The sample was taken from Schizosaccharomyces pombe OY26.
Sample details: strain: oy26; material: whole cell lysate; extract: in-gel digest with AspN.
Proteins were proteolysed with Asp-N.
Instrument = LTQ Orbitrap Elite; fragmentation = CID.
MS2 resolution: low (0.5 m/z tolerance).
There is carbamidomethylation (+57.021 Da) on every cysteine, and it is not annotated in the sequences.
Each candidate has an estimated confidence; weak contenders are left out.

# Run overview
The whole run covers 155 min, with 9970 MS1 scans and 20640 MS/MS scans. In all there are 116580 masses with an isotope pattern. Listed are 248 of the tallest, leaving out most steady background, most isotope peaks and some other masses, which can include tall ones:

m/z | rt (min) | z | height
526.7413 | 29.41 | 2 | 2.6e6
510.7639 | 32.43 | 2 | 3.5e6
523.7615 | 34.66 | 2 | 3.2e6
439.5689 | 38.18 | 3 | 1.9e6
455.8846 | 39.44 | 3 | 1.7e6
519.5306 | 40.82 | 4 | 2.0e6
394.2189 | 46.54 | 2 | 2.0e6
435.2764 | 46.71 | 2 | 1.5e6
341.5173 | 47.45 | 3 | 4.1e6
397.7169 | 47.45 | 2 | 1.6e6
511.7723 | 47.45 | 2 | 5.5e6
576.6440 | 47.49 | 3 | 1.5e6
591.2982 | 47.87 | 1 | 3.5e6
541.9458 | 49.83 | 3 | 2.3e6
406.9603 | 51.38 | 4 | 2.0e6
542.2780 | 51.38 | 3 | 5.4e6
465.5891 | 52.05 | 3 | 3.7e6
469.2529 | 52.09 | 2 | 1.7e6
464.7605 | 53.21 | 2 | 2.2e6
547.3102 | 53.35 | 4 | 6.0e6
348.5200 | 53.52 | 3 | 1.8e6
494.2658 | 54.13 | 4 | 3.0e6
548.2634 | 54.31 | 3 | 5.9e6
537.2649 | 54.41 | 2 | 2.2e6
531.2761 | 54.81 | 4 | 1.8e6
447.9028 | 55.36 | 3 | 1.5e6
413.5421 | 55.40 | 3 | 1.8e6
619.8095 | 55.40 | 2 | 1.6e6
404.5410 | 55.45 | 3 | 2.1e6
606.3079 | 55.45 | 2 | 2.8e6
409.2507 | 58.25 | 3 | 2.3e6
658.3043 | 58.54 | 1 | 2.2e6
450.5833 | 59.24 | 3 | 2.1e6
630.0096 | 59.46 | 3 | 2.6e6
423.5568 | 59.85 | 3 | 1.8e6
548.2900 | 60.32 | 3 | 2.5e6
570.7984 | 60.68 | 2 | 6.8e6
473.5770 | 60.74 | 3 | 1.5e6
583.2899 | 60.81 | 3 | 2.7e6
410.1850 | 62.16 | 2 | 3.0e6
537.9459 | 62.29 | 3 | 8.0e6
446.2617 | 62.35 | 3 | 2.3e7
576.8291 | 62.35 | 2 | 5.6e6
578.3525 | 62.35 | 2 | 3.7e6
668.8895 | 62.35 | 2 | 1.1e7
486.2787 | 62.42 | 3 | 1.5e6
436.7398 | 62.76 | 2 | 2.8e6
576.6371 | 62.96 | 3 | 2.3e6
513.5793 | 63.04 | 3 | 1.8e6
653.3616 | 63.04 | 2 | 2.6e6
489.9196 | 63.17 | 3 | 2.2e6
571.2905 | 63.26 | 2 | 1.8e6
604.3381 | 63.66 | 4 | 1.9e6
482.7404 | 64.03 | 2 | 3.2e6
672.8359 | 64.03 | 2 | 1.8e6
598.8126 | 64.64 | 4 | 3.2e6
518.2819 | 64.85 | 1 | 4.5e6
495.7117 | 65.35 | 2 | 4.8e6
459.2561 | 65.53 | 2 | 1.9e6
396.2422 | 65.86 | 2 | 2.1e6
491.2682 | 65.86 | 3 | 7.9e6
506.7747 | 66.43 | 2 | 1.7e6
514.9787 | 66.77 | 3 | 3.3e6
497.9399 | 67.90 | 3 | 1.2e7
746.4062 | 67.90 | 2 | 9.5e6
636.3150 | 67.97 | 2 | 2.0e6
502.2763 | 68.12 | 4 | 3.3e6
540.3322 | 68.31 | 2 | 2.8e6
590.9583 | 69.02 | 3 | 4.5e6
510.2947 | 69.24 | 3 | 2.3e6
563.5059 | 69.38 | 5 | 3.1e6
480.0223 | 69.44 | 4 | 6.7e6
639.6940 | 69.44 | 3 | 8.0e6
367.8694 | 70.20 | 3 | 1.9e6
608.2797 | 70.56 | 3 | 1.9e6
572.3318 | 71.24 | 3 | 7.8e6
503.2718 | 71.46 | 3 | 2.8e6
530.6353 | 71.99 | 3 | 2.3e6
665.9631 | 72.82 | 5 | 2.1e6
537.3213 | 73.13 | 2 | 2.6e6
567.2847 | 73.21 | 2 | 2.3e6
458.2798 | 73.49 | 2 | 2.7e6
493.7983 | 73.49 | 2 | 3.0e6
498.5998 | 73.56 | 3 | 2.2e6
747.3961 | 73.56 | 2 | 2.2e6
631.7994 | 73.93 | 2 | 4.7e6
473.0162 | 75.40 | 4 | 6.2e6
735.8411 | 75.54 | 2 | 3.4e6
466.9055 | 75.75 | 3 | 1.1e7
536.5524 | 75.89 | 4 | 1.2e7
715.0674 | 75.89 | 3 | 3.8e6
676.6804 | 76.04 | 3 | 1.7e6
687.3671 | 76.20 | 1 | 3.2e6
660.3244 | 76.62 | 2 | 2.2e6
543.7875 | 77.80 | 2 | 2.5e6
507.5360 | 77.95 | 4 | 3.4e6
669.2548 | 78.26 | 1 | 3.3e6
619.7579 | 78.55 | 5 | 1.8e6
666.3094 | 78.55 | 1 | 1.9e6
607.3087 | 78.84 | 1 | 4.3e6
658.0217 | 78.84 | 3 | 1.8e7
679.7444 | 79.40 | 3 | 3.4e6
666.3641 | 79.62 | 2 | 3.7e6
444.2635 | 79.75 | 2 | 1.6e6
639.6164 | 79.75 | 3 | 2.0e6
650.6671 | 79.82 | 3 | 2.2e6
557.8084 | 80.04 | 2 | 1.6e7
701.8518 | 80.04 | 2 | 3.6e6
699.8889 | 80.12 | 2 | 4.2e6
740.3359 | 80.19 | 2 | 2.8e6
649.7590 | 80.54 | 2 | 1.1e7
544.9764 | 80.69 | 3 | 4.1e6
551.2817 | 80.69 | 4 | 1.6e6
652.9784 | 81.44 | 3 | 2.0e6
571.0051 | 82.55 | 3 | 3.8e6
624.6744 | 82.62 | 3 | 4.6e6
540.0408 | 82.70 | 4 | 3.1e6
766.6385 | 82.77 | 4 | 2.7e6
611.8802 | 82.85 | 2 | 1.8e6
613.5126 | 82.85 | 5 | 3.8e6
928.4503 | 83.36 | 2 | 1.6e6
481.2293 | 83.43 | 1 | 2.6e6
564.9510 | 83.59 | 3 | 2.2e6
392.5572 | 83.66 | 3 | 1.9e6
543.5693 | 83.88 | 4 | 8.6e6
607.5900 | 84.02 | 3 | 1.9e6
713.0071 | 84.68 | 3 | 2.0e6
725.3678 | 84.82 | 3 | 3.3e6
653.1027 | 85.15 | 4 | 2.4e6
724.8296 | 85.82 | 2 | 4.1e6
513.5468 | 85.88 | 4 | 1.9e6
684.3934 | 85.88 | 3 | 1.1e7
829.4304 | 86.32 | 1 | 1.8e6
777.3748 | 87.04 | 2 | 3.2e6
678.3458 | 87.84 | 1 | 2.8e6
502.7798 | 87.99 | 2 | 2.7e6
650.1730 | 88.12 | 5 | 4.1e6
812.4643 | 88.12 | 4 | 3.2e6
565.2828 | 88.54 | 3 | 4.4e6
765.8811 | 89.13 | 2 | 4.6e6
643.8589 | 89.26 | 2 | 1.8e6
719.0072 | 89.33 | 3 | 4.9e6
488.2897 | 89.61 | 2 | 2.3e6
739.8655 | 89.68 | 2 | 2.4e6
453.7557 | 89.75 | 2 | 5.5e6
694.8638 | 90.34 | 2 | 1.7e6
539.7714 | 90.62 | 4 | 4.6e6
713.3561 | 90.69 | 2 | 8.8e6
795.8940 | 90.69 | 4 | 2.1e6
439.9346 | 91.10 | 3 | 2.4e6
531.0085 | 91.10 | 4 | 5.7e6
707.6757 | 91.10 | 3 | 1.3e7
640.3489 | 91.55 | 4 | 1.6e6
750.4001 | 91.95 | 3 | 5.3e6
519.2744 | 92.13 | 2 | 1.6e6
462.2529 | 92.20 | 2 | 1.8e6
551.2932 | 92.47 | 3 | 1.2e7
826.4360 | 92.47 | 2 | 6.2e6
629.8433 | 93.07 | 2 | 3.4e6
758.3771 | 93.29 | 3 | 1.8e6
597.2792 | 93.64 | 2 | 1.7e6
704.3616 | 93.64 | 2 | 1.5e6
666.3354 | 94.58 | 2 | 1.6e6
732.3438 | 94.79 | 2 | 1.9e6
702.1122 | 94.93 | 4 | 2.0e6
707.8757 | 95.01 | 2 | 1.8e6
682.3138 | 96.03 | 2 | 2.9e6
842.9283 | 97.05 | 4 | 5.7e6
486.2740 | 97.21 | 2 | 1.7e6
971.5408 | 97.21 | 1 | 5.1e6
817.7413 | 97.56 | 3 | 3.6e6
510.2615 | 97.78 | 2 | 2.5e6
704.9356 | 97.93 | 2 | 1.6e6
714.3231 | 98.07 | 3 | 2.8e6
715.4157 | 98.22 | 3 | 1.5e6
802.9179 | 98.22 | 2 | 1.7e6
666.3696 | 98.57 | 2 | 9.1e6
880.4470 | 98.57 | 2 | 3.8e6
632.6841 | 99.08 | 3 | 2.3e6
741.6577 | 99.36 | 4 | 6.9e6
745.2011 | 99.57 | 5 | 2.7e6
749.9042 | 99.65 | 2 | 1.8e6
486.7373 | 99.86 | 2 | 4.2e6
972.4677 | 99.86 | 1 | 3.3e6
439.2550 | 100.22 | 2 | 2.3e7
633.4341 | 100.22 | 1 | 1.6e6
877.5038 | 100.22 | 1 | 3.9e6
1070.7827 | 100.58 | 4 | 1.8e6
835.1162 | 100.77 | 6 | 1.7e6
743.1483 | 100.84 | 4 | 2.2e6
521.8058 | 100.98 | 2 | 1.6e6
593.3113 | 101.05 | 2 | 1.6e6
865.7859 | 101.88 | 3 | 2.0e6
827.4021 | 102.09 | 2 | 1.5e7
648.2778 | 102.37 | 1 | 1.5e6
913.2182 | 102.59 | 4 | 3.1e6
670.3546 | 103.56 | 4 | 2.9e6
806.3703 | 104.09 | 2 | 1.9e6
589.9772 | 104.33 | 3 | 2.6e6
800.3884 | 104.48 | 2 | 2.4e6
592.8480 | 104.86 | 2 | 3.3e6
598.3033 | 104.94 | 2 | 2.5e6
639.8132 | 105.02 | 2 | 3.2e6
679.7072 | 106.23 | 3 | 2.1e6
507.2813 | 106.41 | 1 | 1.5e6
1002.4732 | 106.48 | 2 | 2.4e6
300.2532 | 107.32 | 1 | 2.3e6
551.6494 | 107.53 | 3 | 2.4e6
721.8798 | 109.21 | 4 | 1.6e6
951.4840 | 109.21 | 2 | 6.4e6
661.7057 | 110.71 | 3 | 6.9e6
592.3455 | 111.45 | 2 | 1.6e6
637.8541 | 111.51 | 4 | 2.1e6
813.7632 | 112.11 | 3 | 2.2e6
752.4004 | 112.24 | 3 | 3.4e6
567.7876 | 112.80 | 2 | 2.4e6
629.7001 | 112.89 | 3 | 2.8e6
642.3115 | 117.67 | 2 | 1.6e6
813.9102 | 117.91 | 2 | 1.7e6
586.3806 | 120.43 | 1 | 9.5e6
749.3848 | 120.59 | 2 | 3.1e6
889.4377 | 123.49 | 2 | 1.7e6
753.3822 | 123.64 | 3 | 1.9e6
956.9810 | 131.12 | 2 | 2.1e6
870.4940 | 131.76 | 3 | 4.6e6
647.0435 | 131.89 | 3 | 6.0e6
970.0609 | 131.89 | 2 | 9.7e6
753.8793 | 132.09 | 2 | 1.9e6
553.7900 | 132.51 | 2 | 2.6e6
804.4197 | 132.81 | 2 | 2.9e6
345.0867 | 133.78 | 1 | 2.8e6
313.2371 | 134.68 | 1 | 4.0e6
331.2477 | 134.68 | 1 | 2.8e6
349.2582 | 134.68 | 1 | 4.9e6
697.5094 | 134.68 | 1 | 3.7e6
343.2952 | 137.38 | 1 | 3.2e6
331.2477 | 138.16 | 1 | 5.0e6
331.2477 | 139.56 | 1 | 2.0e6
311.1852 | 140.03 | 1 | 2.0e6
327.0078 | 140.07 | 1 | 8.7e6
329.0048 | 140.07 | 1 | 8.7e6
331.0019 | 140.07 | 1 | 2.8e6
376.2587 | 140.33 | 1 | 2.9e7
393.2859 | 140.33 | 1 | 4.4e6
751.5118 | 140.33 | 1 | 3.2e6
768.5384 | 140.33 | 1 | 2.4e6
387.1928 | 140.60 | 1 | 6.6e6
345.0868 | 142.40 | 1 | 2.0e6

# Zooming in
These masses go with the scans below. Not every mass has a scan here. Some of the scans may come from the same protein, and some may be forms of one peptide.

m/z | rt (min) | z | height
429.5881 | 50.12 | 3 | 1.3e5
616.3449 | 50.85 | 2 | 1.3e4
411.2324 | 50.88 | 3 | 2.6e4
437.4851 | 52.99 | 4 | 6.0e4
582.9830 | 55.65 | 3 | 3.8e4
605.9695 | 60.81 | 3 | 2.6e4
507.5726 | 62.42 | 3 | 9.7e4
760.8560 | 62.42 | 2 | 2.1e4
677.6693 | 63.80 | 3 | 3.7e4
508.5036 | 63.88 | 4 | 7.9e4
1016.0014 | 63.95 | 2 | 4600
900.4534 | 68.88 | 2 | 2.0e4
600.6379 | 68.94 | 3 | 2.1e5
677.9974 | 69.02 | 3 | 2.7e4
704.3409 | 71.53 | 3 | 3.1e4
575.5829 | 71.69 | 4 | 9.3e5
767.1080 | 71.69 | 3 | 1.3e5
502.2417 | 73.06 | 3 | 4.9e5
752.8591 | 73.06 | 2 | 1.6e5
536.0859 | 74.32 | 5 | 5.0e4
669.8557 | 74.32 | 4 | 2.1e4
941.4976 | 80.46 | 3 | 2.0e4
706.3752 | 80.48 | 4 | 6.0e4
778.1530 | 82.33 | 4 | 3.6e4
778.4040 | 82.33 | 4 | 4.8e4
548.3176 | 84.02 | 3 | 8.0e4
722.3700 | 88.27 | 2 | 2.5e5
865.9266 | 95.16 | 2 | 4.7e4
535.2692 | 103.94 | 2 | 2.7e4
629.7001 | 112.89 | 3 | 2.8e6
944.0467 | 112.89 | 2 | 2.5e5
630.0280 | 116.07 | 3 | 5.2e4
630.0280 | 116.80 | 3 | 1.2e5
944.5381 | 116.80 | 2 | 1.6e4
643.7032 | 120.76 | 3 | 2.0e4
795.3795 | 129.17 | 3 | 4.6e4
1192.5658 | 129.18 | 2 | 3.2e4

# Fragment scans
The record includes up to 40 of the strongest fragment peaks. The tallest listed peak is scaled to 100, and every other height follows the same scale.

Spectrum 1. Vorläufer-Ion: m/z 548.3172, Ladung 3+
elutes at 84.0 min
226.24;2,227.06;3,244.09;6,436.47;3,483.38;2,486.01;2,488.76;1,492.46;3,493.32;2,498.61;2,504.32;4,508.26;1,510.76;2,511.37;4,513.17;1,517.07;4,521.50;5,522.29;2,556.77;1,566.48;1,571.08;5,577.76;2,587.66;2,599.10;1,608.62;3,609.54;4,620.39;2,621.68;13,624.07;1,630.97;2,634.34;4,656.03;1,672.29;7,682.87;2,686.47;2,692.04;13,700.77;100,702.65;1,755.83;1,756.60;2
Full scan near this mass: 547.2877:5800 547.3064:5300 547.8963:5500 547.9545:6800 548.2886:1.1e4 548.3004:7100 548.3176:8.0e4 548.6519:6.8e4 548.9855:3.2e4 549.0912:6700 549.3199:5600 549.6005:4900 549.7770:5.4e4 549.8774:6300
Suggested sequence: DQGTTVAVGKVVKILD (prob. 0.99)
Source protein: Eukaryotic peptide chain release factor GTP-binding subunit (sup35, O74718)
Identified fragments: 436.47 y8(2+), 521.50 y10(2+), 571.08 y11(2+), 621.68 y12(2+), 700.77 y14(2+), 244.09 b2, 227.06 b2-17

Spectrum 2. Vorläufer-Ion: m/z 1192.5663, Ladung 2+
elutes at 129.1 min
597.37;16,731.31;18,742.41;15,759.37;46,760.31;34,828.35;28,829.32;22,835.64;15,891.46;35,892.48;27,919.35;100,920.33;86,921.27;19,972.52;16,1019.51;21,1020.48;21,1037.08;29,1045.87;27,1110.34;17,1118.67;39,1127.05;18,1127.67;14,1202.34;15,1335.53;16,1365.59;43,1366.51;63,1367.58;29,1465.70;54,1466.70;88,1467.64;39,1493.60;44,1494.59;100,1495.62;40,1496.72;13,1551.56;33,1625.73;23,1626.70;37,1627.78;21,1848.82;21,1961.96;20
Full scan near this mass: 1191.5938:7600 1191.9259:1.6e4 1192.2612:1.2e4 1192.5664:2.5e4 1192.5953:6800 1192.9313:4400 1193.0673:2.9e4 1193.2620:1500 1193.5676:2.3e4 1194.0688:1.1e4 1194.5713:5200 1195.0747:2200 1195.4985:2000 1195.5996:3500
Suggested sequence: DRVDSSVCPWYQGPSLLEYL (prob. 0.90)
Source protein: Eukaryotic peptide chain release factor GTP-binding subunit (sup35, O74718)
Identified fragments: 891.46 y8, 1019.51 y9, 1465.70 y12, 1625.73 y13, 759.37 b7, 919.35 b8, 1365.59 b11, 1493.60 b12, 1127.05 b19(2+), 742.41 b7-17, 731.31 a7

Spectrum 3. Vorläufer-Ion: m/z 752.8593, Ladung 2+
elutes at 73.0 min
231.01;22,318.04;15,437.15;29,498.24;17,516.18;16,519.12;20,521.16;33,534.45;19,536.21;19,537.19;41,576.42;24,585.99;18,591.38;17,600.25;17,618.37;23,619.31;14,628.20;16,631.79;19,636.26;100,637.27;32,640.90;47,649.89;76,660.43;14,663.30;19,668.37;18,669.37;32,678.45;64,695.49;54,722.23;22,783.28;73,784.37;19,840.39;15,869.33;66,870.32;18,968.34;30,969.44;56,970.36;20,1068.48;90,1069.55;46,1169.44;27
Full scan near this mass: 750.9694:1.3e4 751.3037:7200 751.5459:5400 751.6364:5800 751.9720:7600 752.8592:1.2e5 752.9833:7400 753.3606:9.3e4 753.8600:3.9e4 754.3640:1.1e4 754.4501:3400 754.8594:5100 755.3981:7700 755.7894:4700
Suggested sequence: DGKHVVFGEVTEGM (prob. 0.99)
Source protein: Peptidyl-prolyl cis-trans isomerase (ppi1, P18253)
Identified fragments: 437.15 y4, 536.21 y5, 722.23 y7, 869.33 y8, 968.34 y9, 695.49 y13(2+), 537.19 b5, 636.26 b6, 783.28 b7, 840.39 b8, 969.44 b9, 1068.48 b10, 1169.44 b11, 649.89 b12(2+), 678.45 b13(2+), 318.04 y3-18, 618.37 b6-18, 519.12 b5-18 or y5-17, 637.27 b6+i, 784.37 b7+i, 870.32 y8+i, 970.36 b9+i, 1069.55 b10+i

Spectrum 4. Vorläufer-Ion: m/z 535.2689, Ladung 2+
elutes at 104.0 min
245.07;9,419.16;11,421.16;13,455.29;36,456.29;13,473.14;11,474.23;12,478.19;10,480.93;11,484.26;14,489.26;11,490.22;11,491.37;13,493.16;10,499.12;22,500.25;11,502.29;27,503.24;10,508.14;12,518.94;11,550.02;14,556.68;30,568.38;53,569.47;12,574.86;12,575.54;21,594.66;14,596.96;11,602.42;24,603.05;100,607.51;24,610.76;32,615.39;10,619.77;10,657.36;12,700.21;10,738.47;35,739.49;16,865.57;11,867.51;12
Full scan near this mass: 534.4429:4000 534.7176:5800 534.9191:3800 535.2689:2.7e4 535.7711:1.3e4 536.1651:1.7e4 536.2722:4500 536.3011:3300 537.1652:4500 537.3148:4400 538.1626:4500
Suggested sequence: DSEGLIHLW (prob. 0.99)
Source protein: SAGA complex/transcription factor TFIID complex subunit Taf5 (taf5, O13282)
Identified fragments: 455.29 y3, 568.38 y4, 738.47 y6, 867.51 y7, 502.29 b5, 615.39 b6, 865.57 b8, 484.26 b5-18, 474.23 a5, 456.29 y3+i, 503.24 b5+i, 569.47 y4+i, 739.49 y6+i

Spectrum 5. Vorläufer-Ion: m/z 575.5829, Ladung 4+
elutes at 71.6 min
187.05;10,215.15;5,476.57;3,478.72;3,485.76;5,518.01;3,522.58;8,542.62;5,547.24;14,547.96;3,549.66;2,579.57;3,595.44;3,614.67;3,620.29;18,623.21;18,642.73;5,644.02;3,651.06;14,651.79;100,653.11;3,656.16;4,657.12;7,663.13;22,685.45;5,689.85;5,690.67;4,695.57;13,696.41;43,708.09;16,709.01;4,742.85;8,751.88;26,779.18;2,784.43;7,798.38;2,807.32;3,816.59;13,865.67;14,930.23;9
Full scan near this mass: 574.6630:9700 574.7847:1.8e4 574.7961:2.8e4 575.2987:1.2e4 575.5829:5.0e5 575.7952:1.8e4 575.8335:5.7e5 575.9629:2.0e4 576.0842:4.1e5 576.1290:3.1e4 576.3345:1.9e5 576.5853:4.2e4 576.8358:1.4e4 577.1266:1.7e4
Suggested sequence: DVVKKVESLGSNSGATRARIVI (prob. 0.99)
Source protein: Peptidyl-prolyl cis-trans isomerase (ppi1, P18253)
Identified fragments: 579.57 y11(2+), 623.21 y12(2+), 651.79 y13(2+), 708.09 y14(2+), 751.88 y15(2+), 865.67 y17(2+), 215.15 b2, 798.38 b7, 187.05 a2, 663.13 y19(3+) or b13-18(2+), 742.85 y15-18(2+) or y15-17(2+)

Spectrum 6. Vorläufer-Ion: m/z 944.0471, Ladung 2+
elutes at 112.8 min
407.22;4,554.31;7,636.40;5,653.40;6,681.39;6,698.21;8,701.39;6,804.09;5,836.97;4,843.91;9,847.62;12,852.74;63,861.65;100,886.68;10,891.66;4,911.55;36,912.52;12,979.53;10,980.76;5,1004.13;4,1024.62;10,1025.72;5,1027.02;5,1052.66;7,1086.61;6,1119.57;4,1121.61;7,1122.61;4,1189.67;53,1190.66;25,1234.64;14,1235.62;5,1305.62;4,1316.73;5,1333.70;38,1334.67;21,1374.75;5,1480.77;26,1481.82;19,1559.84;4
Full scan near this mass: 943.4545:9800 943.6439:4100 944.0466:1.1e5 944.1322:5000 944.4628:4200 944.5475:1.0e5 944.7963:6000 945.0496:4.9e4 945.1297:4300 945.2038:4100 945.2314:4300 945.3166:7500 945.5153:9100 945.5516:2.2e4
Suggested sequence: DVIANGQPLGRIVFKLF (prob. 0.99)
Source protein: Peptidyl-prolyl cis-trans isomerase (ppi1, P18253)
Identified fragments: 407.22 y3, 554.31 y4, 653.40 y5, 979.53 y8, 1189.67 y10, 1374.75 y12, 1559.84 y14, 836.97 y15(2+), 886.68 y16(2+), 698.21 b7, 1121.61 b11, 1234.64 b12, 1333.70 b13, 1480.77 b14, 861.65 b16(2+), 636.40 y5-17, 681.39 b7-17, 1316.73 b13-17, 1305.62 a13, 1122.61 b11+i, 1190.66 y10+i, 1235.62 b12+i, 1334.67 b13+i, 1481.82 b14+i

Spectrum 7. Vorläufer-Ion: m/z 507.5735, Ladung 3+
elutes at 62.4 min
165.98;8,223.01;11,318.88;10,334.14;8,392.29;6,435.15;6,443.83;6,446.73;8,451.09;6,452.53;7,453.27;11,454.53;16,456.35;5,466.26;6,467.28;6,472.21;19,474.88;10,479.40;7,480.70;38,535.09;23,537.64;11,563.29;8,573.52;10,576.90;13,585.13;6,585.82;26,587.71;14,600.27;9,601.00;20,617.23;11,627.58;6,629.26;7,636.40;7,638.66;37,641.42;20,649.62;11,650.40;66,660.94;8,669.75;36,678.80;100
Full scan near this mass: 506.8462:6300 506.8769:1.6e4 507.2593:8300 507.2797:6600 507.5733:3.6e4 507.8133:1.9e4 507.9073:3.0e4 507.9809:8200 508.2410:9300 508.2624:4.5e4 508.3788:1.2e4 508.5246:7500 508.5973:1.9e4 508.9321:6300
Against scan 3, this peptide measures about 15.99 Da heavier. Shared peaks include that scan's b6 and b13(2+). Moved by the same mass: that scan's y4 to 453.27.
Suggested sequence: DGKHVVFGEVTEGM[Oxidation] (prob. 0.99)
Source protein: Peptidyl-prolyl cis-trans isomerase (ppi1, P18253)
Identified fragments: 165.98 y1, 223.01 y2, 453.27 y4, 636.40 b6, 318.88 b6(2+), 392.29 b7(2+), 535.09 b10(2+), 678.80 b13(2+), 334.14 y3-18, 435.15 y4-18

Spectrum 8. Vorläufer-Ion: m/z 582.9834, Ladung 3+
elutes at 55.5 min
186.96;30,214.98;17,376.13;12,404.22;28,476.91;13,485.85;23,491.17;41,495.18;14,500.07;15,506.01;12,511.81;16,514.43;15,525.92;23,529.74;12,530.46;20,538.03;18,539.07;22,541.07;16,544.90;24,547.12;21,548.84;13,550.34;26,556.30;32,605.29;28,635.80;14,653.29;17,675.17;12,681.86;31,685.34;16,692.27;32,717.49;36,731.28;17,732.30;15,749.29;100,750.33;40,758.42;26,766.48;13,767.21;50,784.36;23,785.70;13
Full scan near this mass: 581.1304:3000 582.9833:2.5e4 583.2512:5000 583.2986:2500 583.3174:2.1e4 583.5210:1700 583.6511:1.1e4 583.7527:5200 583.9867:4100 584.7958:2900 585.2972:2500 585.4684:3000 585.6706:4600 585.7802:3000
Suggested sequence: DVVKKVESLGSNSGATR (prob. 0.99)
Source protein: Peptidyl-prolyl cis-trans isomerase (ppi1, P18253)
Identified fragments: 404.22 y4, 491.17 y5, 605.29 y6, 692.27 y7, 749.29 y8, 653.29 y13(2+), 717.49 y14(2+), 767.21 y15(2+), 544.90 y16(3+), 214.98 b2, 500.07 b9(2+), 731.28 y8-18, 186.96 a2, 750.33 y8+i

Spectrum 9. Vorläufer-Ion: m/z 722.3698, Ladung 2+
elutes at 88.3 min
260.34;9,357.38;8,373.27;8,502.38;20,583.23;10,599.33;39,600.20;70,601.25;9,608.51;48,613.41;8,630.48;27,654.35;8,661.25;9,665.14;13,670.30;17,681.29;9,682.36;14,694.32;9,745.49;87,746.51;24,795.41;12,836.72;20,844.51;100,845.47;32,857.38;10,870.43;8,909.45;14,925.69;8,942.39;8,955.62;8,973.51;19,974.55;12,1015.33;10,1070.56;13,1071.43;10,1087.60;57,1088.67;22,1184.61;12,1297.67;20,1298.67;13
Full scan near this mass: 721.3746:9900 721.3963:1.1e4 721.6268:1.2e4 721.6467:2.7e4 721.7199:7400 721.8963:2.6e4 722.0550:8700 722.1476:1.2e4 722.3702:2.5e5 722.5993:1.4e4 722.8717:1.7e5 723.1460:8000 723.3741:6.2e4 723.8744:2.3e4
Suggested sequence: DLQNEVDQELLK (prob. 0.99)
Source protein: Eukaryotic peptide chain release factor GTP-binding subunit (sup35, O74718)
Identified fragments: 260.34 y2, 502.38 y4, 630.48 y5, 745.49 y6, 844.51 y7, 973.51 y8, 1087.60 y9, 608.51 y10(2+), 665.14 y11(2+), 357.38 b3, 600.20 b5, 942.39 b8, 1184.61 b10, 1297.67 b11, 613.41 y5-17, 955.62 y8-18, 1070.56 y9-17, 599.33 y10-18(2+), 583.23 b5-17, 681.29 b6-18, 682.36 b6-17, 373.27 y3 or y6(2+), 601.25 b5+i, 746.51 y6+i, 845.47 y7+i, 974.55 y8+i, 1088.67 y9+i, 1298.67 b11+i

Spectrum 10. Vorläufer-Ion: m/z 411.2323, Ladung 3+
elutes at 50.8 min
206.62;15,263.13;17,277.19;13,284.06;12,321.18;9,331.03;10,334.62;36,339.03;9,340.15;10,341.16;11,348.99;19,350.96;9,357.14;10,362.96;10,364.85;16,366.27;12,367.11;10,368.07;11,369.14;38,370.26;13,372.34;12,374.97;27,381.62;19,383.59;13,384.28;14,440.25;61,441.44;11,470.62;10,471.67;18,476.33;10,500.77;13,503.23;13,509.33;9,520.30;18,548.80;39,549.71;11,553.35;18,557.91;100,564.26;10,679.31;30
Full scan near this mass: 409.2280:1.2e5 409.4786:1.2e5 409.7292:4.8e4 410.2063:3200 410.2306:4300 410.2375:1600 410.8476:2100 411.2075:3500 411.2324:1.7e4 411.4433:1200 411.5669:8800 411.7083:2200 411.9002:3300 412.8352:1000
Suggested sequence: ARIVIDKCGTV (prob. 0.99)
Source protein: Peptidyl-prolyl cis-trans isomerase (ppi1, P18253)
Identified fragments: 564.26 y5, 679.31 y6, 340.15 y6(2+), 341.16 b3, 440.25 b4, 553.35 b5, 277.19 b5(2+), 334.62 b6(2+), 557.91 b10(2+), 548.80 b10-18(2+), 441.44 b4+i

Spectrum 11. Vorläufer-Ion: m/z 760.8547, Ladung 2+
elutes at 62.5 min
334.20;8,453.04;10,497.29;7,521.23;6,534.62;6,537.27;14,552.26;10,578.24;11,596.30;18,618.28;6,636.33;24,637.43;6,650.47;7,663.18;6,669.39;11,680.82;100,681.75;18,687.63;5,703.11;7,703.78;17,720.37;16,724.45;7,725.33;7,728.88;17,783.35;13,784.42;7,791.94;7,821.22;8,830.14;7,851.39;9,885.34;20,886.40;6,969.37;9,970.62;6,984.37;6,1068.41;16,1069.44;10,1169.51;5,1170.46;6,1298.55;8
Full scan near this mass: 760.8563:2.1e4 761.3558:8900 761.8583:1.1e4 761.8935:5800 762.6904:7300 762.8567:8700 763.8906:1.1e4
Relative to scan 3, this peptide measures about 15.99 Da heavier. The peaks in common include scan 3's b5, b6, b7, b9, b10 and b11. Moved by the same mass, divided by the ion's charge: scan 3's y4 to 453.04, y5 to 552.26, y8 to 885.34, y9 to 984.37, y13(2+) to 703.78.
Suggested sequence: DGKHVVFGEVTEGM[Oxidation] (prob. 0.99)
Source protein: Peptidyl-prolyl cis-trans isomerase (ppi1, P18253)
Identified fragments: 453.04 y4, 552.26 y5, 680.82 y6, 885.34 y8, 984.37 y9, 703.78 y13(2+), 537.27 b5, 636.33 b6, 783.35 b7, 969.37 b9, 1068.41 b10, 1169.51 b11, 1298.55 b12, 663.18 y6-18, 720.37 y7-18, 618.28 b6-18, 637.43 b6+i, 681.75 y6+i, 784.42 b7+i, 886.40 y8+i, 1069.44 b10+i

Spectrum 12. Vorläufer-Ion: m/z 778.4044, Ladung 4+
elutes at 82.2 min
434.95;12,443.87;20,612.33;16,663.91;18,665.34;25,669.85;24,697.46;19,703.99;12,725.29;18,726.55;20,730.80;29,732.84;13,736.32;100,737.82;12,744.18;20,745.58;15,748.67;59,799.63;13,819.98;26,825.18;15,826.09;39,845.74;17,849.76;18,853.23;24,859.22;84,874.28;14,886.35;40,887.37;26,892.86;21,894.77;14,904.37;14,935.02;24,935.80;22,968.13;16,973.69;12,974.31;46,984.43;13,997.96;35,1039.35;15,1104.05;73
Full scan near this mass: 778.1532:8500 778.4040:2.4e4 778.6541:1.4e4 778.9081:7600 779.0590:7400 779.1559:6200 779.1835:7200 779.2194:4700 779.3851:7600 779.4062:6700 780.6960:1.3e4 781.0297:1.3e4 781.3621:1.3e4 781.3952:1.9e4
Suggested sequence: DAELAKTPSAPAAALKKAAEAAEPATVTEDAT via the M+1 peak (prob. 0.99)
Source protein: Eukaryotic peptide chain release factor GTP-binding subunit (sup35, O74718)
Identified fragments: 434.95 y4, 736.32 y7, 904.37 y9, 826.09 b8, 984.43 b10, 612.33 b13(2+), 1039.35 b22(2+), 1104.05 y11 or b23(2+)

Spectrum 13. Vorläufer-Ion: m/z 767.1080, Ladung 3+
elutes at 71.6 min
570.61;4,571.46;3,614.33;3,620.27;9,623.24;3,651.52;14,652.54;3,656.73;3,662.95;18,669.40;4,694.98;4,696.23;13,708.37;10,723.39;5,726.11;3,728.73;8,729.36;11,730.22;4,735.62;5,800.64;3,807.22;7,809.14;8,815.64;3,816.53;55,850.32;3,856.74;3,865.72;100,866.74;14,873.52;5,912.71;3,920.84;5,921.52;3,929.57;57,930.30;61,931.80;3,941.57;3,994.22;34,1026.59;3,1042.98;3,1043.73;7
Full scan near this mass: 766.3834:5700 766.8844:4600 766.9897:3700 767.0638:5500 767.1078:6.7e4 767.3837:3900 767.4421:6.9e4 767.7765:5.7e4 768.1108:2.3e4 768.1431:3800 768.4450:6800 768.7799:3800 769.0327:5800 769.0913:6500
Suggested sequence: DVVKKVESLGSNSGATRARIVI (prob. 0.90)
Source protein: Peptidyl-prolyl cis-trans isomerase (ppi1, P18253)
Identified fragments: 1043.73 y10, 708.37 y14(2+), 865.72 y17(2+), 929.57 y18(2+), 662.95 y19(3+), 696.23 y20(3+), 669.40 b6, 620.27 y18(3+) or b12-18(2+), 651.52 y13(2+) or b6-18

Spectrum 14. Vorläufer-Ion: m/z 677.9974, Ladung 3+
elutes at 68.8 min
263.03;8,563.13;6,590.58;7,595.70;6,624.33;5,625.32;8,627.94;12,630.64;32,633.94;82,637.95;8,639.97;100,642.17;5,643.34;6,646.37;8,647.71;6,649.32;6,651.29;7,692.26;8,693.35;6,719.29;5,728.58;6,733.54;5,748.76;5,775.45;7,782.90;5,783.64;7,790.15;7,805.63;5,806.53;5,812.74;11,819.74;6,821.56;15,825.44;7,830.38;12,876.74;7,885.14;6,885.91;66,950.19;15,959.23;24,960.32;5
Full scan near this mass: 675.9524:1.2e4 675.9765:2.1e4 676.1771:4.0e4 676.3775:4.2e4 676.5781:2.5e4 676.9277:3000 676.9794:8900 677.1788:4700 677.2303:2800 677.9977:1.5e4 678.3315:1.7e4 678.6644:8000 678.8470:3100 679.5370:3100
Suggested sequence: DFTRGN[Deamidated]GTGGKSIYGEKFP (prob. 0.75)
Source protein: Peptidyl-prolyl cis-trans isomerase (ppi1, P18253), if the peptide is right
Identified fragments: 692.26 b6, 821.56 b16(2+), 639.97 y18(3+) or b18(3+), 812.74 b16-18(2+) or b16-17(2+), 885.91 y17(2+) or b17(2+), 950.19 b18-18(2+) or y18-18(2+), 959.23 y18(2+) or b18(2+)

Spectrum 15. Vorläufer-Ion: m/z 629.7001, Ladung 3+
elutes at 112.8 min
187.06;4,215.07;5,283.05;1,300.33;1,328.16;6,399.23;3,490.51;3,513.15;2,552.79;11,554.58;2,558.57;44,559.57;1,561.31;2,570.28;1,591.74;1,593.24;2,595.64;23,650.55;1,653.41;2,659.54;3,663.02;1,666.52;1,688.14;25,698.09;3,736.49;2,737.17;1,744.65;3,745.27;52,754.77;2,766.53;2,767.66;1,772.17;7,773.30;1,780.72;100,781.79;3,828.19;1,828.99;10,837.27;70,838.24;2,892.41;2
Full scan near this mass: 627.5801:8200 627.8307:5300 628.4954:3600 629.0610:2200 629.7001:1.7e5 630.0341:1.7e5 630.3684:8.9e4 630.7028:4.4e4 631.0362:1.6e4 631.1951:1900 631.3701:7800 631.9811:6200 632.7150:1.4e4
Suggested sequence: DVIANGQPLGRIVFKLF (prob. 0.99)
Source protein: Peptidyl-prolyl cis-trans isomerase (ppi1, P18253)
Identified fragments: 653.41 y5, 490.51 y8(2+), 595.64 y10(2+), 659.54 y11(2+), 688.14 y12(2+), 745.27 y13(2+), 780.72 y14(2+), 837.27 y15(2+), 558.57 y15(3+), 215.07 b2, 328.16 b3, 399.23 b4, 513.15 b5, 187.06 a2, 552.79 b11-17(2+) or b11-18(2+)

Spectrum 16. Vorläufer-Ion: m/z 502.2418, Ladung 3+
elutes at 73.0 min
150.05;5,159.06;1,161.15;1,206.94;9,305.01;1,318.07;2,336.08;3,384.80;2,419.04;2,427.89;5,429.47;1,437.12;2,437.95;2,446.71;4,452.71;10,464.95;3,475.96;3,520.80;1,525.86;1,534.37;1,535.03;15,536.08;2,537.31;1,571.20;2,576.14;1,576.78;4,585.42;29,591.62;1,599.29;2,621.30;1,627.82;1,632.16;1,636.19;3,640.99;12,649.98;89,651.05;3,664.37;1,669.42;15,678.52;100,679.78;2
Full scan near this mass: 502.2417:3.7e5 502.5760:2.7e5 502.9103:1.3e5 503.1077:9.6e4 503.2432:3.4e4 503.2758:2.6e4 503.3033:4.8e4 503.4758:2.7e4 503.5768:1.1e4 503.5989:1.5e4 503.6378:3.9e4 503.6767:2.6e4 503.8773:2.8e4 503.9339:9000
The same neutral mass as scan 3, in a different charge state and at about the same time. Recurring here: that scan's b6, b12(2+), b13(2+) and y4.
Suggested sequence: DGKHVVFGEVTEGM (prob. 0.99)
Source protein: Peptidyl-prolyl cis-trans isomerase (ppi1, P18253)
Identified fragments: 150.05 y1, 206.94 y2, 336.08 y3, 437.12 y4, 636.19 b6, 535.03 b10(2+), 585.42 b11(2+), 649.98 b12(2+), 678.52 b13(2+), 452.71 b13(3+), 419.04 y4-18, 640.99 b12-18(2+), 669.42 b13-18(2+)

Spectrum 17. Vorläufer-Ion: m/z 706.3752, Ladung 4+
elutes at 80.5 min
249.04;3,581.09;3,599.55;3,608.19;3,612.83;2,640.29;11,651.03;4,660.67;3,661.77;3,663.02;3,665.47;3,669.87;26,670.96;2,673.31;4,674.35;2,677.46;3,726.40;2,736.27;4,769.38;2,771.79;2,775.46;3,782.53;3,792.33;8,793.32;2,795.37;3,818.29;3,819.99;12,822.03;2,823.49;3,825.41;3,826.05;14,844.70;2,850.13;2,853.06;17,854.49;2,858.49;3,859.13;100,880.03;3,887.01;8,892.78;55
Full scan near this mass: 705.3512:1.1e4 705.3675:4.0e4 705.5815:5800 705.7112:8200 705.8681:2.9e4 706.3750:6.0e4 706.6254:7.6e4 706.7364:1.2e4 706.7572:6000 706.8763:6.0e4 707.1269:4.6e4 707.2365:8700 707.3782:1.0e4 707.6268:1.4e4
Suggested sequence: DAELAKTPSAPAAALKKAAEAAEPATVTE (prob. 0.45) or LKRSNRTAAQTASVWNRIERAAAHD (prob. 0.15)
Source protein: Eukaryotic peptide chain release factor GTP-binding subunit (sup35, O74718), if the peptide is right
Identified fragments (first sequence): 249.04 y2, 826.05 b26(3+), 892.78 b28(3+), 819.99 b26-18(3+), 853.06 b27-18(3+), 859.13 b27(3+) or b18-18(2+)

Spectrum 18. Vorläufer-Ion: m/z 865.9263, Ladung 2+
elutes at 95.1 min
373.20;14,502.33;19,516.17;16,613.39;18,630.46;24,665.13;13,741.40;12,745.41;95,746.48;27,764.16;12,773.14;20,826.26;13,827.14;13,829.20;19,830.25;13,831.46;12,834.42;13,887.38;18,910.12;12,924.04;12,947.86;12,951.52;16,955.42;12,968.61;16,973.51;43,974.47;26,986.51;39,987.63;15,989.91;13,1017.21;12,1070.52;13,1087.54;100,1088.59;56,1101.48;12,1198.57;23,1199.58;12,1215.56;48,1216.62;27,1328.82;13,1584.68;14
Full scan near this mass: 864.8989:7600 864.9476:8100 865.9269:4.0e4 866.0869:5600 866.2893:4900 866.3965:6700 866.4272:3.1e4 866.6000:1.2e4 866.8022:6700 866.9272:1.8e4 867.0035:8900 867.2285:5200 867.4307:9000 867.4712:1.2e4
Relative to scan 9, the neutral mass is about 287.11 Da heavier. The peaks in common include that scan's y4, y5, y6, y8, y9 and y11(2+). Moved by the same mass: scan 9's b5 to 887.38 (b8 here), b11 to 1584.68 (b14 here).
Suggested sequence: DATDLQNEVDQELLK (prob. 0.99)
Source protein: Eukaryotic peptide chain release factor GTP-binding subunit (sup35, O74718)
Identified fragments: 373.20 y3, 502.33 y4, 630.46 y5, 745.41 y6, 973.51 y8, 1087.54 y9, 1215.56 y10, 1328.82 y11, 665.13 y11(2+), 773.14 y13(2+), 516.17 b5, 887.38 b8, 986.51 b9, 1101.48 b10, 1584.68 b14, 613.39 y5-17, 955.42 y8-18, 1070.52 y9-17, 1198.57 y10-17, 741.40 b7-17, 746.48 y6+i, 974.47 y8+i, 987.63 b9+i, 1088.59 y9+i, 1199.58 y10-17+i, 1216.62 y10+i

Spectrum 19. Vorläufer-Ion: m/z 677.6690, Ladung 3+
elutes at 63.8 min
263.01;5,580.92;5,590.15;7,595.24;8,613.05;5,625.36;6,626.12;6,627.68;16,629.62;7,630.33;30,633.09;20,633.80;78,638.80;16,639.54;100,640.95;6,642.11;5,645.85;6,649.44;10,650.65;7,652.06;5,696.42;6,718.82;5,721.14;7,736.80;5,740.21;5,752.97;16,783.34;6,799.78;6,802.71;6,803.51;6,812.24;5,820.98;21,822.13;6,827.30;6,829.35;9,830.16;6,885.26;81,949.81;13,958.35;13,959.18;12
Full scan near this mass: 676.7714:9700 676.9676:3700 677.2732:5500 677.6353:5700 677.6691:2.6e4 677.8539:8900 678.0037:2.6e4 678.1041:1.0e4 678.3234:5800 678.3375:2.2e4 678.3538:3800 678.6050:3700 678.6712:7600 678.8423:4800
Suggested sequence: DFTRGNGTGGKSIYGEKFP (prob. 0.90)
Source protein: Peptidyl-prolyl cis-trans isomerase (ppi1, P18253)
Identified fragments: 820.98 b16(2+), 639.54 y18(3+) or b18(3+), 885.26 y17(2+) or b17(2+), 958.35 y18(2+) or b18(2+)

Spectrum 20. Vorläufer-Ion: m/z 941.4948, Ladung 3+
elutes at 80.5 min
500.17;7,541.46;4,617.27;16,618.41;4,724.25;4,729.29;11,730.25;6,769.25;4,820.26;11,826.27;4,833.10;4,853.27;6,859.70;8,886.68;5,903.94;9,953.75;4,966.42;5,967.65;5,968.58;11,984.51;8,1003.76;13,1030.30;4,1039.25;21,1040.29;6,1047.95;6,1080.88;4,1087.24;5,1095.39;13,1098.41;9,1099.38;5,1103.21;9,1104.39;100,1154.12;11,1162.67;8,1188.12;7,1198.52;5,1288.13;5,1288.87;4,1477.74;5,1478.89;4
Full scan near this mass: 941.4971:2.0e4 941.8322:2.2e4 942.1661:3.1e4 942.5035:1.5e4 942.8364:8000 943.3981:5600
Suggested sequence: DAELAKTPSAPAAALKKAAEAAEPATVTE (prob. 0.90)
Source protein: Eukaryotic peptide chain release factor GTP-binding subunit (sup35, O74718)
Identified fragments: 617.27 y6, 1098.41 y23(2+), 500.17 b5, 729.29 b7, 826.27 b8, 984.51 b10, 541.46 b11(2+), 903.94 b19(2+), 1003.76 b21(2+), 1039.25 b22(2+), 1288.13 b27(2+), 966.42 b10-18, 618.41 y6+i, 730.25 b7+i

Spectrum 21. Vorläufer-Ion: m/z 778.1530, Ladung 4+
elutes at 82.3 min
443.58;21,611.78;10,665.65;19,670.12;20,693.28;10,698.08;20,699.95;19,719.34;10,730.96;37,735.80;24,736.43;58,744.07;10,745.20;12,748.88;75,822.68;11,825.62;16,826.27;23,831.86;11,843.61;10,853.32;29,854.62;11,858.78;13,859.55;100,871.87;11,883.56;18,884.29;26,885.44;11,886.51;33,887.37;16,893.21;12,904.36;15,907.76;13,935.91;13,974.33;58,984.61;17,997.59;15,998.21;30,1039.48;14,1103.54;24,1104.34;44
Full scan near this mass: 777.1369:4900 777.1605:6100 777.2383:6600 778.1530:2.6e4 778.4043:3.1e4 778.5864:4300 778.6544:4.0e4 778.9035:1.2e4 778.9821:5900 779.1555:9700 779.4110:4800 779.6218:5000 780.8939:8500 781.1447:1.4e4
Compared with scan 20, this peptide measures about 287.12 Da heavier. The peaks in common include scan 20's b8, b10 and b22(2+). Shifted by that mass: scan 20's y6 to 904.36 (y9 here).
Suggested sequence: DAELAKTPSAPAAALKKAAEAAEPATVTEDAT (prob. 0.90)
Source protein: Eukaryotic peptide chain release factor GTP-binding subunit (sup35, O74718)
Identified fragments: 736.43 y7, 904.36 y9, 1104.34 y11, 826.27 b8, 984.61 b10, 1039.48 b22(2+), 693.28 b22(3+), 1103.54 b23(2+)

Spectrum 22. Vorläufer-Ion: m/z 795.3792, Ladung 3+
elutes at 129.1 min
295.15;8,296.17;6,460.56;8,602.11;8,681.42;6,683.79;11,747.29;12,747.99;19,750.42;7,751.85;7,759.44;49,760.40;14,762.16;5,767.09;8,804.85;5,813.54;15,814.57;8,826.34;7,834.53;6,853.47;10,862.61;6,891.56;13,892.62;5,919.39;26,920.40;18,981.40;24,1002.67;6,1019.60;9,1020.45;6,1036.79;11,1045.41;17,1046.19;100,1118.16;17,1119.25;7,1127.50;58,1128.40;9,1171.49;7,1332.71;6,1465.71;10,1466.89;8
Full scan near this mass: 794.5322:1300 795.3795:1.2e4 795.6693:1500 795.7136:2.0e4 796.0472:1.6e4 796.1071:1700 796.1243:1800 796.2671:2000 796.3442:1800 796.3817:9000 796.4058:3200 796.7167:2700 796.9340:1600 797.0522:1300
Same neutral mass as scan 2, in a different charge state and at about the same time. Shared peaks include scan 2's b7, b8, b19(2+), y8, y9 and y12.
Suggested sequence: DRVDSSVCPWYQGPSLLEYL (prob. 0.90)
Source protein: Eukaryotic peptide chain release factor GTP-binding subunit (sup35, O74718)
Identified fragments: 295.15 y2, 834.53 y7, 891.56 y8, 1019.60 y9, 1465.71 y12, 759.44 b7, 919.39 b8, 602.11 b10(2+), 683.79 b11(2+), 747.29 b12(2+), 981.40 b17(2+), 1045.41 b18(2+), 1127.50 b19(2+), 1002.67 y9-17, 767.09 b13-18(2+), 1036.79 b18-18(2+), 1118.16 b19-18(2+), 760.40 b7+i, 892.62 y8+i, 920.40 b8+i, 1020.45 y9+i, 1466.89 y12+i

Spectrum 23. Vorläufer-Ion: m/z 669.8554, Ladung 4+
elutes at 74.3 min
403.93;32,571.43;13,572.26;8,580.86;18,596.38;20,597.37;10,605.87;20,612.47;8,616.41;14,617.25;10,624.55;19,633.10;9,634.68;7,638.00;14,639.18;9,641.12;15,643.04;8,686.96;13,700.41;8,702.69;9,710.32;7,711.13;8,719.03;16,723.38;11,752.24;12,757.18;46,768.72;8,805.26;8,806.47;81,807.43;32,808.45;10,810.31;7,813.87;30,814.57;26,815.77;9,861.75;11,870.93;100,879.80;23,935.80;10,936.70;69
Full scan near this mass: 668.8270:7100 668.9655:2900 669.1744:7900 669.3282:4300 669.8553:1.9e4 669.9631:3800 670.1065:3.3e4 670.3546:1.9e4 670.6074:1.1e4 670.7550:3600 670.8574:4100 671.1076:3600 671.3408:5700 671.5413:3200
Suggested sequence: DSMTHLERKVNAPFIMPIASKYK (prob. 0.90)
Source protein: Eukaryotic peptide chain release factor GTP-binding subunit (sup35, O74718)
Identified fragments: 596.38 y5, 806.47 y7, 403.93 y7(2+), 702.69 y18(3+), 813.87 b14(2+), 870.93 b15(2+), 580.86 b15(3+), 624.55 b16(3+), 597.37 y5+i, 807.43 y7+i

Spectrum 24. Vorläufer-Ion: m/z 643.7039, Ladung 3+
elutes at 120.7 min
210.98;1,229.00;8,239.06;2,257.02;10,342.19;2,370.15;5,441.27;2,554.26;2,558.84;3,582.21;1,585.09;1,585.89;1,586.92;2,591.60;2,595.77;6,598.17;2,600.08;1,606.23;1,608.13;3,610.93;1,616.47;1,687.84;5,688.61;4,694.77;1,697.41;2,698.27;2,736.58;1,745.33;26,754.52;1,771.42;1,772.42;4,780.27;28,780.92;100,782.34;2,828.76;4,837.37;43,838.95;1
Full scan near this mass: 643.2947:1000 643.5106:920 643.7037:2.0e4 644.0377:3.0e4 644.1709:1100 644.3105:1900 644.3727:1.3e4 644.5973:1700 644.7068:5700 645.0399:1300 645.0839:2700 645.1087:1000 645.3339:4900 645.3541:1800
Relative to scan 15, this peptide measures about 42.01 Da heavier. The peaks in common include that scan's y12(2+), y13(2+) and y14(2+). Shifted by that mass: that scan's b2 to 257.02, b3 to 370.15.
Suggested sequence: [Acetyl]-DVIANGQPLGRIVFKLF (prob. 0.80)
Source protein: Peptidyl-prolyl cis-trans isomerase (ppi1, P18253), if the peptide is right
Identified fragments: 554.26 y4, 687.84 y12(2+), 745.33 y13(2+), 780.92 y14(2+), 257.02 b2, 370.15 b3, 837.37 b8, 229.00 a2, 342.19 a3

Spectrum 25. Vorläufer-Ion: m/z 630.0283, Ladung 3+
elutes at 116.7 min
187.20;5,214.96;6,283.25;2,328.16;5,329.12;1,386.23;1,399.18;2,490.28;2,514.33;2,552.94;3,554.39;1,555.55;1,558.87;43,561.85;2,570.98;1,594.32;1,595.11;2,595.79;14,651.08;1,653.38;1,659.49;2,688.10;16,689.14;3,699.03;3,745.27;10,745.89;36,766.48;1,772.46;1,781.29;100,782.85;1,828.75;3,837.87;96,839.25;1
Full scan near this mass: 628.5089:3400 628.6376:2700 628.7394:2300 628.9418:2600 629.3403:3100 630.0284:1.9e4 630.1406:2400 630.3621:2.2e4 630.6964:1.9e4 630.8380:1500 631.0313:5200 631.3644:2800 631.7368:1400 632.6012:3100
Compared with scan 15, the neutral mass is about 0.98 Da heavier. The peaks in common include scan 15's b2, b3, y10(2+), y12(2+) and y15(3+).
Suggested sequence: DVIAN[Deamidated]GQPLGRIVFKLF (prob. 0.98)
Source protein: Peptidyl-prolyl cis-trans isomerase (ppi1, P18253)
Identified fragments: 595.79 y10(2+), 688.10 y12(2+), 745.89 y13(2+), 781.29 y14(2+), 837.87 y15(2+), 558.87 y15(3+), 214.96 b2, 328.16 b3, 187.20 a2

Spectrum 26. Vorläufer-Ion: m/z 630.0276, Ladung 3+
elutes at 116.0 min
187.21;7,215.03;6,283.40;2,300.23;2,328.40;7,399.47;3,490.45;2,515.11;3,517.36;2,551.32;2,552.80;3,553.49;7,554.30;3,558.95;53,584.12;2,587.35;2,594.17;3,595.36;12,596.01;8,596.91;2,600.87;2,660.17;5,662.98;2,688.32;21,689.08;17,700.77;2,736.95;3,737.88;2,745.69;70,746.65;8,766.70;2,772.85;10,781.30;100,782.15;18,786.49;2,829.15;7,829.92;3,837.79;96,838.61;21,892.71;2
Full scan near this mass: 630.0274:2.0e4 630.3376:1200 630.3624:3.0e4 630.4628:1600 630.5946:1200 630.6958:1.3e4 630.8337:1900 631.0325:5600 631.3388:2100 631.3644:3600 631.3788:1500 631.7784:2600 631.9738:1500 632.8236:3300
The same precursor as scan 25. A modification may sit on another residue here, which would move the fragments between the two sites. Recurring here: scan 25's b2, b3, y10(2+), y12(2+), y13(2+), y14(2+), y15(2+) and y15(3+).
Suggested sequence: DVIANGQ[Deamidated]PLGRIVFKLF (prob. 0.55) or DVIAN[Deamidated]GQPLGRIVFKLF (prob. 0.40)
Source protein: Peptidyl-prolyl cis-trans isomerase (ppi1, P18253)
Identified fragments (first sequence): 490.45 y8(2+), 595.36 y10(2+), 660.17 y11(2+), 688.32 y12(2+), 745.69 y13(2+), 781.30 y14(2+), 837.79 y15(2+), 558.95 y15(3+), 215.03 b2, 328.40 b3, 399.47 b4, 772.85 y14-17(2+), 187.21 a2

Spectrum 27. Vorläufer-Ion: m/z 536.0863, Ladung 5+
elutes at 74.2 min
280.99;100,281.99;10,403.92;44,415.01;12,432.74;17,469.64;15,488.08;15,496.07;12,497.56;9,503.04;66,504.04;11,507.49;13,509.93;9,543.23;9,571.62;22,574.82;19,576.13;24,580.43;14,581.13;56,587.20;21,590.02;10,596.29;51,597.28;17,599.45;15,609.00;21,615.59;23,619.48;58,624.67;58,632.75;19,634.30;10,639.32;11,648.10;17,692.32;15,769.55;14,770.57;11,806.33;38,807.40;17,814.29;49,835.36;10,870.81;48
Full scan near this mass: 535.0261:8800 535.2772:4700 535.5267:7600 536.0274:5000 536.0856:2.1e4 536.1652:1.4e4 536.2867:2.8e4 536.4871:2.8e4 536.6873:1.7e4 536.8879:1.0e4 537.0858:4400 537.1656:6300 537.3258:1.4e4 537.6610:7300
Same neutral mass as scan 23, at another charge and at about the same time. Recurring here: that scan's b15(2+), b16(3+), y5, y7 and y7(2+).
Suggested sequence: DSMTHLERKVNAPFIMPIASKYK (prob. 0.90)
Source protein: Eukaryotic peptide chain release factor GTP-binding subunit (sup35, O74718)
Identified fragments: 596.29 y5, 806.33 y7, 403.92 y7(2+), 648.10 y11(2+), 814.29 b7, 543.23 b14(3+), 870.81 b15(2+), 624.67 b16(3+), 599.45 b10(2+) or y10(2+), 692.32 y6-17 or b12(2+), 597.28 y5+i, 807.40 y7+i

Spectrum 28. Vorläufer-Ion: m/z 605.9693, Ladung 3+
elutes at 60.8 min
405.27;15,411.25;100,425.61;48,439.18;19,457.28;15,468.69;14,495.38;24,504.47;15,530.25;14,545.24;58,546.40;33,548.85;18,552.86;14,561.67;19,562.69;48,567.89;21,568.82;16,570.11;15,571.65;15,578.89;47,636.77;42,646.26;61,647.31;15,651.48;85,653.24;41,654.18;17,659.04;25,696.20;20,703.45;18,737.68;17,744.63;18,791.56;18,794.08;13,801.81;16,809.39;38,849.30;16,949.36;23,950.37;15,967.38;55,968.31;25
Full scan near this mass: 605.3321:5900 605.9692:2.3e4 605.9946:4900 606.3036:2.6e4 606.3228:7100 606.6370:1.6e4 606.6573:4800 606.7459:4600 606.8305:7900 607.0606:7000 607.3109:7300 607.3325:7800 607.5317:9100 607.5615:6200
Suggested sequence: DVKYM[Oxidation]PVSAYTGQNVK (prob. 0.99)
Source protein: Eukaryotic peptide chain release factor GTP-binding subunit (sup35, O74718)
Identified fragments: 545.24 y5, 646.26 y6, 809.39 y7, 405.27 y7(2+), 967.38 y9, 801.81 y14(2+), 567.89 y15(3+), 653.24 b5, 849.30 b7, 468.69 b8(2+), 504.47 b9(2+), 636.77 b11(2+), 495.38 b9-18(2+), 647.31 y6+i, 654.18 b5+i, 968.31 y9+i

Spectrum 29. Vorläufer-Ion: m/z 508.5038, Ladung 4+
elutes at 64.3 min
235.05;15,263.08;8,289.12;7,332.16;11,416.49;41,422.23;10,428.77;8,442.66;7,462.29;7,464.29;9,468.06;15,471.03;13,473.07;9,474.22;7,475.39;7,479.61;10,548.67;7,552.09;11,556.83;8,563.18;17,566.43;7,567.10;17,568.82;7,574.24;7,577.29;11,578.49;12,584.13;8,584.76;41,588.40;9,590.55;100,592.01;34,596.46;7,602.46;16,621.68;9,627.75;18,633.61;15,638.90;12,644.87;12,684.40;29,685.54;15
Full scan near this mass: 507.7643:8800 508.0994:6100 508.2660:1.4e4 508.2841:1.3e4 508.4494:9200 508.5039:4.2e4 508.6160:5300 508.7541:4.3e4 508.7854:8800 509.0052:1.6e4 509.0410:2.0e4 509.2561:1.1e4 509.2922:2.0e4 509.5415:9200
Suggested sequence: DFTRGNGTGGKSIYGEKFP (prob. 0.98)
Source protein: Peptidyl-prolyl cis-trans isomerase (ppi1, P18253)
Identified fragments: 471.03 y8(2+), 563.18 y10(2+), 592.01 y11(2+), 428.77 y12(3+), 556.83 y16(3+), 235.05 a2, 577.29 y5 or b5, 590.55 y17(3+) or b17(3+)

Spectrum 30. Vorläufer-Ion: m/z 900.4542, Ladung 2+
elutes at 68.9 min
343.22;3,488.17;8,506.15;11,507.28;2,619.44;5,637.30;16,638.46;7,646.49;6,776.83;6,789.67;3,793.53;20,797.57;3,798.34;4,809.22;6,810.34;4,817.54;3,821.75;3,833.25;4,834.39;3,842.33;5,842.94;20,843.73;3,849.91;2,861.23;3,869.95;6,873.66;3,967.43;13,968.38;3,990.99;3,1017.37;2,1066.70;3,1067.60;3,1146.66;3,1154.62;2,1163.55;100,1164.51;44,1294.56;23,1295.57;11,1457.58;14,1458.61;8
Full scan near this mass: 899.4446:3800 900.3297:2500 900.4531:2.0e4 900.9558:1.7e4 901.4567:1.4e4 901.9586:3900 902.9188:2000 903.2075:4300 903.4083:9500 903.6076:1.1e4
Compared with scan 28, this peptide measures about 15.99 Da lighter. The peaks in common include scan 28's y7 and y9. Shifted by that mass, divided by the ion's charge: that scan's b5 to 637.30, b7 to 833.25, y14(2+) to 793.53.
Suggested sequence: DVKYMPVSAYTGQNVK (prob. 0.99)
Source protein: Eukaryotic peptide chain release factor GTP-binding subunit (sup35, O74718)
Identified fragments: 809.22 y7, 967.43 y9, 1163.55 y11, 1294.56 y12, 1457.58 y13, 793.53 y14(2+), 842.94 y15(2+), 506.15 b4, 637.30 b5, 833.25 b7, 1154.62 b10, 488.17 y4 or b4-18, 507.28 b4+i, 638.46 b5+i, 810.34 y7+i, 968.38 y9+i, 1164.51 y11+i, 1295.57 y12+i, 1458.61 y13+i

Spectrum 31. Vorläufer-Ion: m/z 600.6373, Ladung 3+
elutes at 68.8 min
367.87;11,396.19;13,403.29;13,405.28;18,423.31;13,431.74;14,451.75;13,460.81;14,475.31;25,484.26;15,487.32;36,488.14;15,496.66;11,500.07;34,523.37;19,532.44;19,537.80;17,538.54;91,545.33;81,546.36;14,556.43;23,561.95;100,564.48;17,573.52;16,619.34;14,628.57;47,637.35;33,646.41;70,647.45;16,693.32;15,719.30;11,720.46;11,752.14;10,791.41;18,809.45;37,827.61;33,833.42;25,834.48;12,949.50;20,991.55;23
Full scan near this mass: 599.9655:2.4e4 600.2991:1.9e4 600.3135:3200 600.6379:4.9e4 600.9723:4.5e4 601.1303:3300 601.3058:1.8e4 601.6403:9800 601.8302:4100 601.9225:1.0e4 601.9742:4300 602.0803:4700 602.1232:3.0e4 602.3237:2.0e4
The same neutral mass as scan 30, in a different charge state and at about the same time. The peaks in common include that scan's b5, b7 and y7.
Suggested sequence: DVKYMPVSAYTGQNVK (prob. 0.99)
Source protein: Eukaryotic peptide chain release factor GTP-binding subunit (sup35, O74718)
Identified fragments: 545.33 y5, 646.41 y6, 809.45 y7, 405.28 y7(2+), 484.26 y9(2+), 637.35 b5, 367.87 b6(2+), 833.42 b7, 460.81 b8(2+), 991.55 b9, 628.57 b11(2+), 827.61 b15(2+), 791.41 y7-18, 949.50 y9-18, 573.52 y11-18(2+), 451.75 b8-18(2+), 487.32 b9-18(2+), 619.34 b5-18 or b11-18(2+), 546.36 y5+i, 647.45 y6+i, 834.48 b7+i

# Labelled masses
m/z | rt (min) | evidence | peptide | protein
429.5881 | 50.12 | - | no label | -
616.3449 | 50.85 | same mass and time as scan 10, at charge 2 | ARIVIDKCGTV | ppi1
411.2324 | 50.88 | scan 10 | ARIVIDKCGTV | ppi1
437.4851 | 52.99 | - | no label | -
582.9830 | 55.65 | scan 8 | DVVKKVESLGSNSGATR | ppi1
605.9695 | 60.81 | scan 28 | DVKYM[Oxidation]PVSAYTGQNVK | sup35
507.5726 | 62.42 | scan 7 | DGKHVVFGEVTEGM[Oxidation] | ppi1
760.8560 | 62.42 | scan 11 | DGKHVVFGEVTEGM[Oxidation] | ppi1
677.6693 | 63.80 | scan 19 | DFTRGNGTGGKSIYGEKFP | ppi1
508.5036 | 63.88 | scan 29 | DFTRGNGTGGKSIYGEKFP | ppi1
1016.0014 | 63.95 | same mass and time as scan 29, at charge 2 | DFTRGNGTGGKSIYGEKFP | ppi1
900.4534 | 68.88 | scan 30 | DVKYMPVSAYTGQNVK | sup35
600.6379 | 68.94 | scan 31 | DVKYMPVSAYTGQNVK | sup35
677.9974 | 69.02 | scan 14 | DFTRGN[Deamidated]GTGGKSIYGEKFP (uncertain) | ppi1, if the peptide is right
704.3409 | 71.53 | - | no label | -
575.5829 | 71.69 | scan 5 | DVVKKVESLGSNSGATRARIVI | ppi1
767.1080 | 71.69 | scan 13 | DVVKKVESLGSNSGATRARIVI | ppi1
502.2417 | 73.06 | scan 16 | DGKHVVFGEVTEGM | ppi1
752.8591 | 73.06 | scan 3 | DGKHVVFGEVTEGM | ppi1
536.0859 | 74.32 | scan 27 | DSMTHLERKVNAPFIMPIASKYK | sup35
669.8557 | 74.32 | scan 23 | DSMTHLERKVNAPFIMPIASKYK | sup35
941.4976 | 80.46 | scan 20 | DAELAKTPSAPAAALKKAAEAAEPATVTE | sup35
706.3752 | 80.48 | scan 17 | DAELAKTPSAPAAALKKAAEAAEPATVTE (only a guess) | sup35, if the peptide is right
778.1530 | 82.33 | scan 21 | DAELAKTPSAPAAALKKAAEAAEPATVTEDAT | sup35
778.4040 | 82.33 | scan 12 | DAELAKTPSAPAAALKKAAEAAEPATVTEDAT via the M+1 peak | sup35
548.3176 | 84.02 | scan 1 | DQGTTVAVGKVVKILD | sup35
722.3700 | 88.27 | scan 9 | DLQNEVDQELLK | sup35
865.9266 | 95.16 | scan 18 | DATDLQNEVDQELLK | sup35
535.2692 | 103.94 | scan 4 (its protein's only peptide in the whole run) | DSEGLIHLW | taf5 (rests on one peptide)
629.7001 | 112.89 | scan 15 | DVIANGQPLGRIVFKLF | ppi1
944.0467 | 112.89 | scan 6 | DVIANGQPLGRIVFKLF | ppi1
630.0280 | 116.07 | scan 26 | DVIANGQ[Deamidated]PLGRIVFKLF (site uncertain) | ppi1
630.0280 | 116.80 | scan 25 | DVIAN[Deamidated]GQPLGRIVFKLF | ppi1
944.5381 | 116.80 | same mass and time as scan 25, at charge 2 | DVIAN[Deamidated]GQPLGRIVFKLF | ppi1
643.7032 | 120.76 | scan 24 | [Acetyl]-DVIANGQPLGRIVFKLF (uncertain) | ppi1, if the peptide is right
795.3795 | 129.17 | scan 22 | DRVDSSVCPWYQGPSLLEYL | sup35
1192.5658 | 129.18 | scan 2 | DRVDSSVCPWYQGPSLLEYL | sup35

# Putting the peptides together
- Scans 1, 2, 9, 12, 18, 20, 21, 22, 23, 27, 28, 30 and 31: 8 peptides of Eukaryotic peptide chain release factor GTP-binding subunit (sup35, O74718). These scans cover residues 188-231, 420-478 and 647-662 of its 662 residues. Scan 17 may belong here too.
- Scans 3, 5, 6, 7, 8, 10, 11, 13, 15, 16, 19, 25, 26 and 29: 6 peptides of Peptidyl-prolyl cis-trans isomerase (ppi1, P18253). These scans cover residues 7-23, 64-82 and 121-162 of its 162 residues. Scans 14 and 24 may belong here too.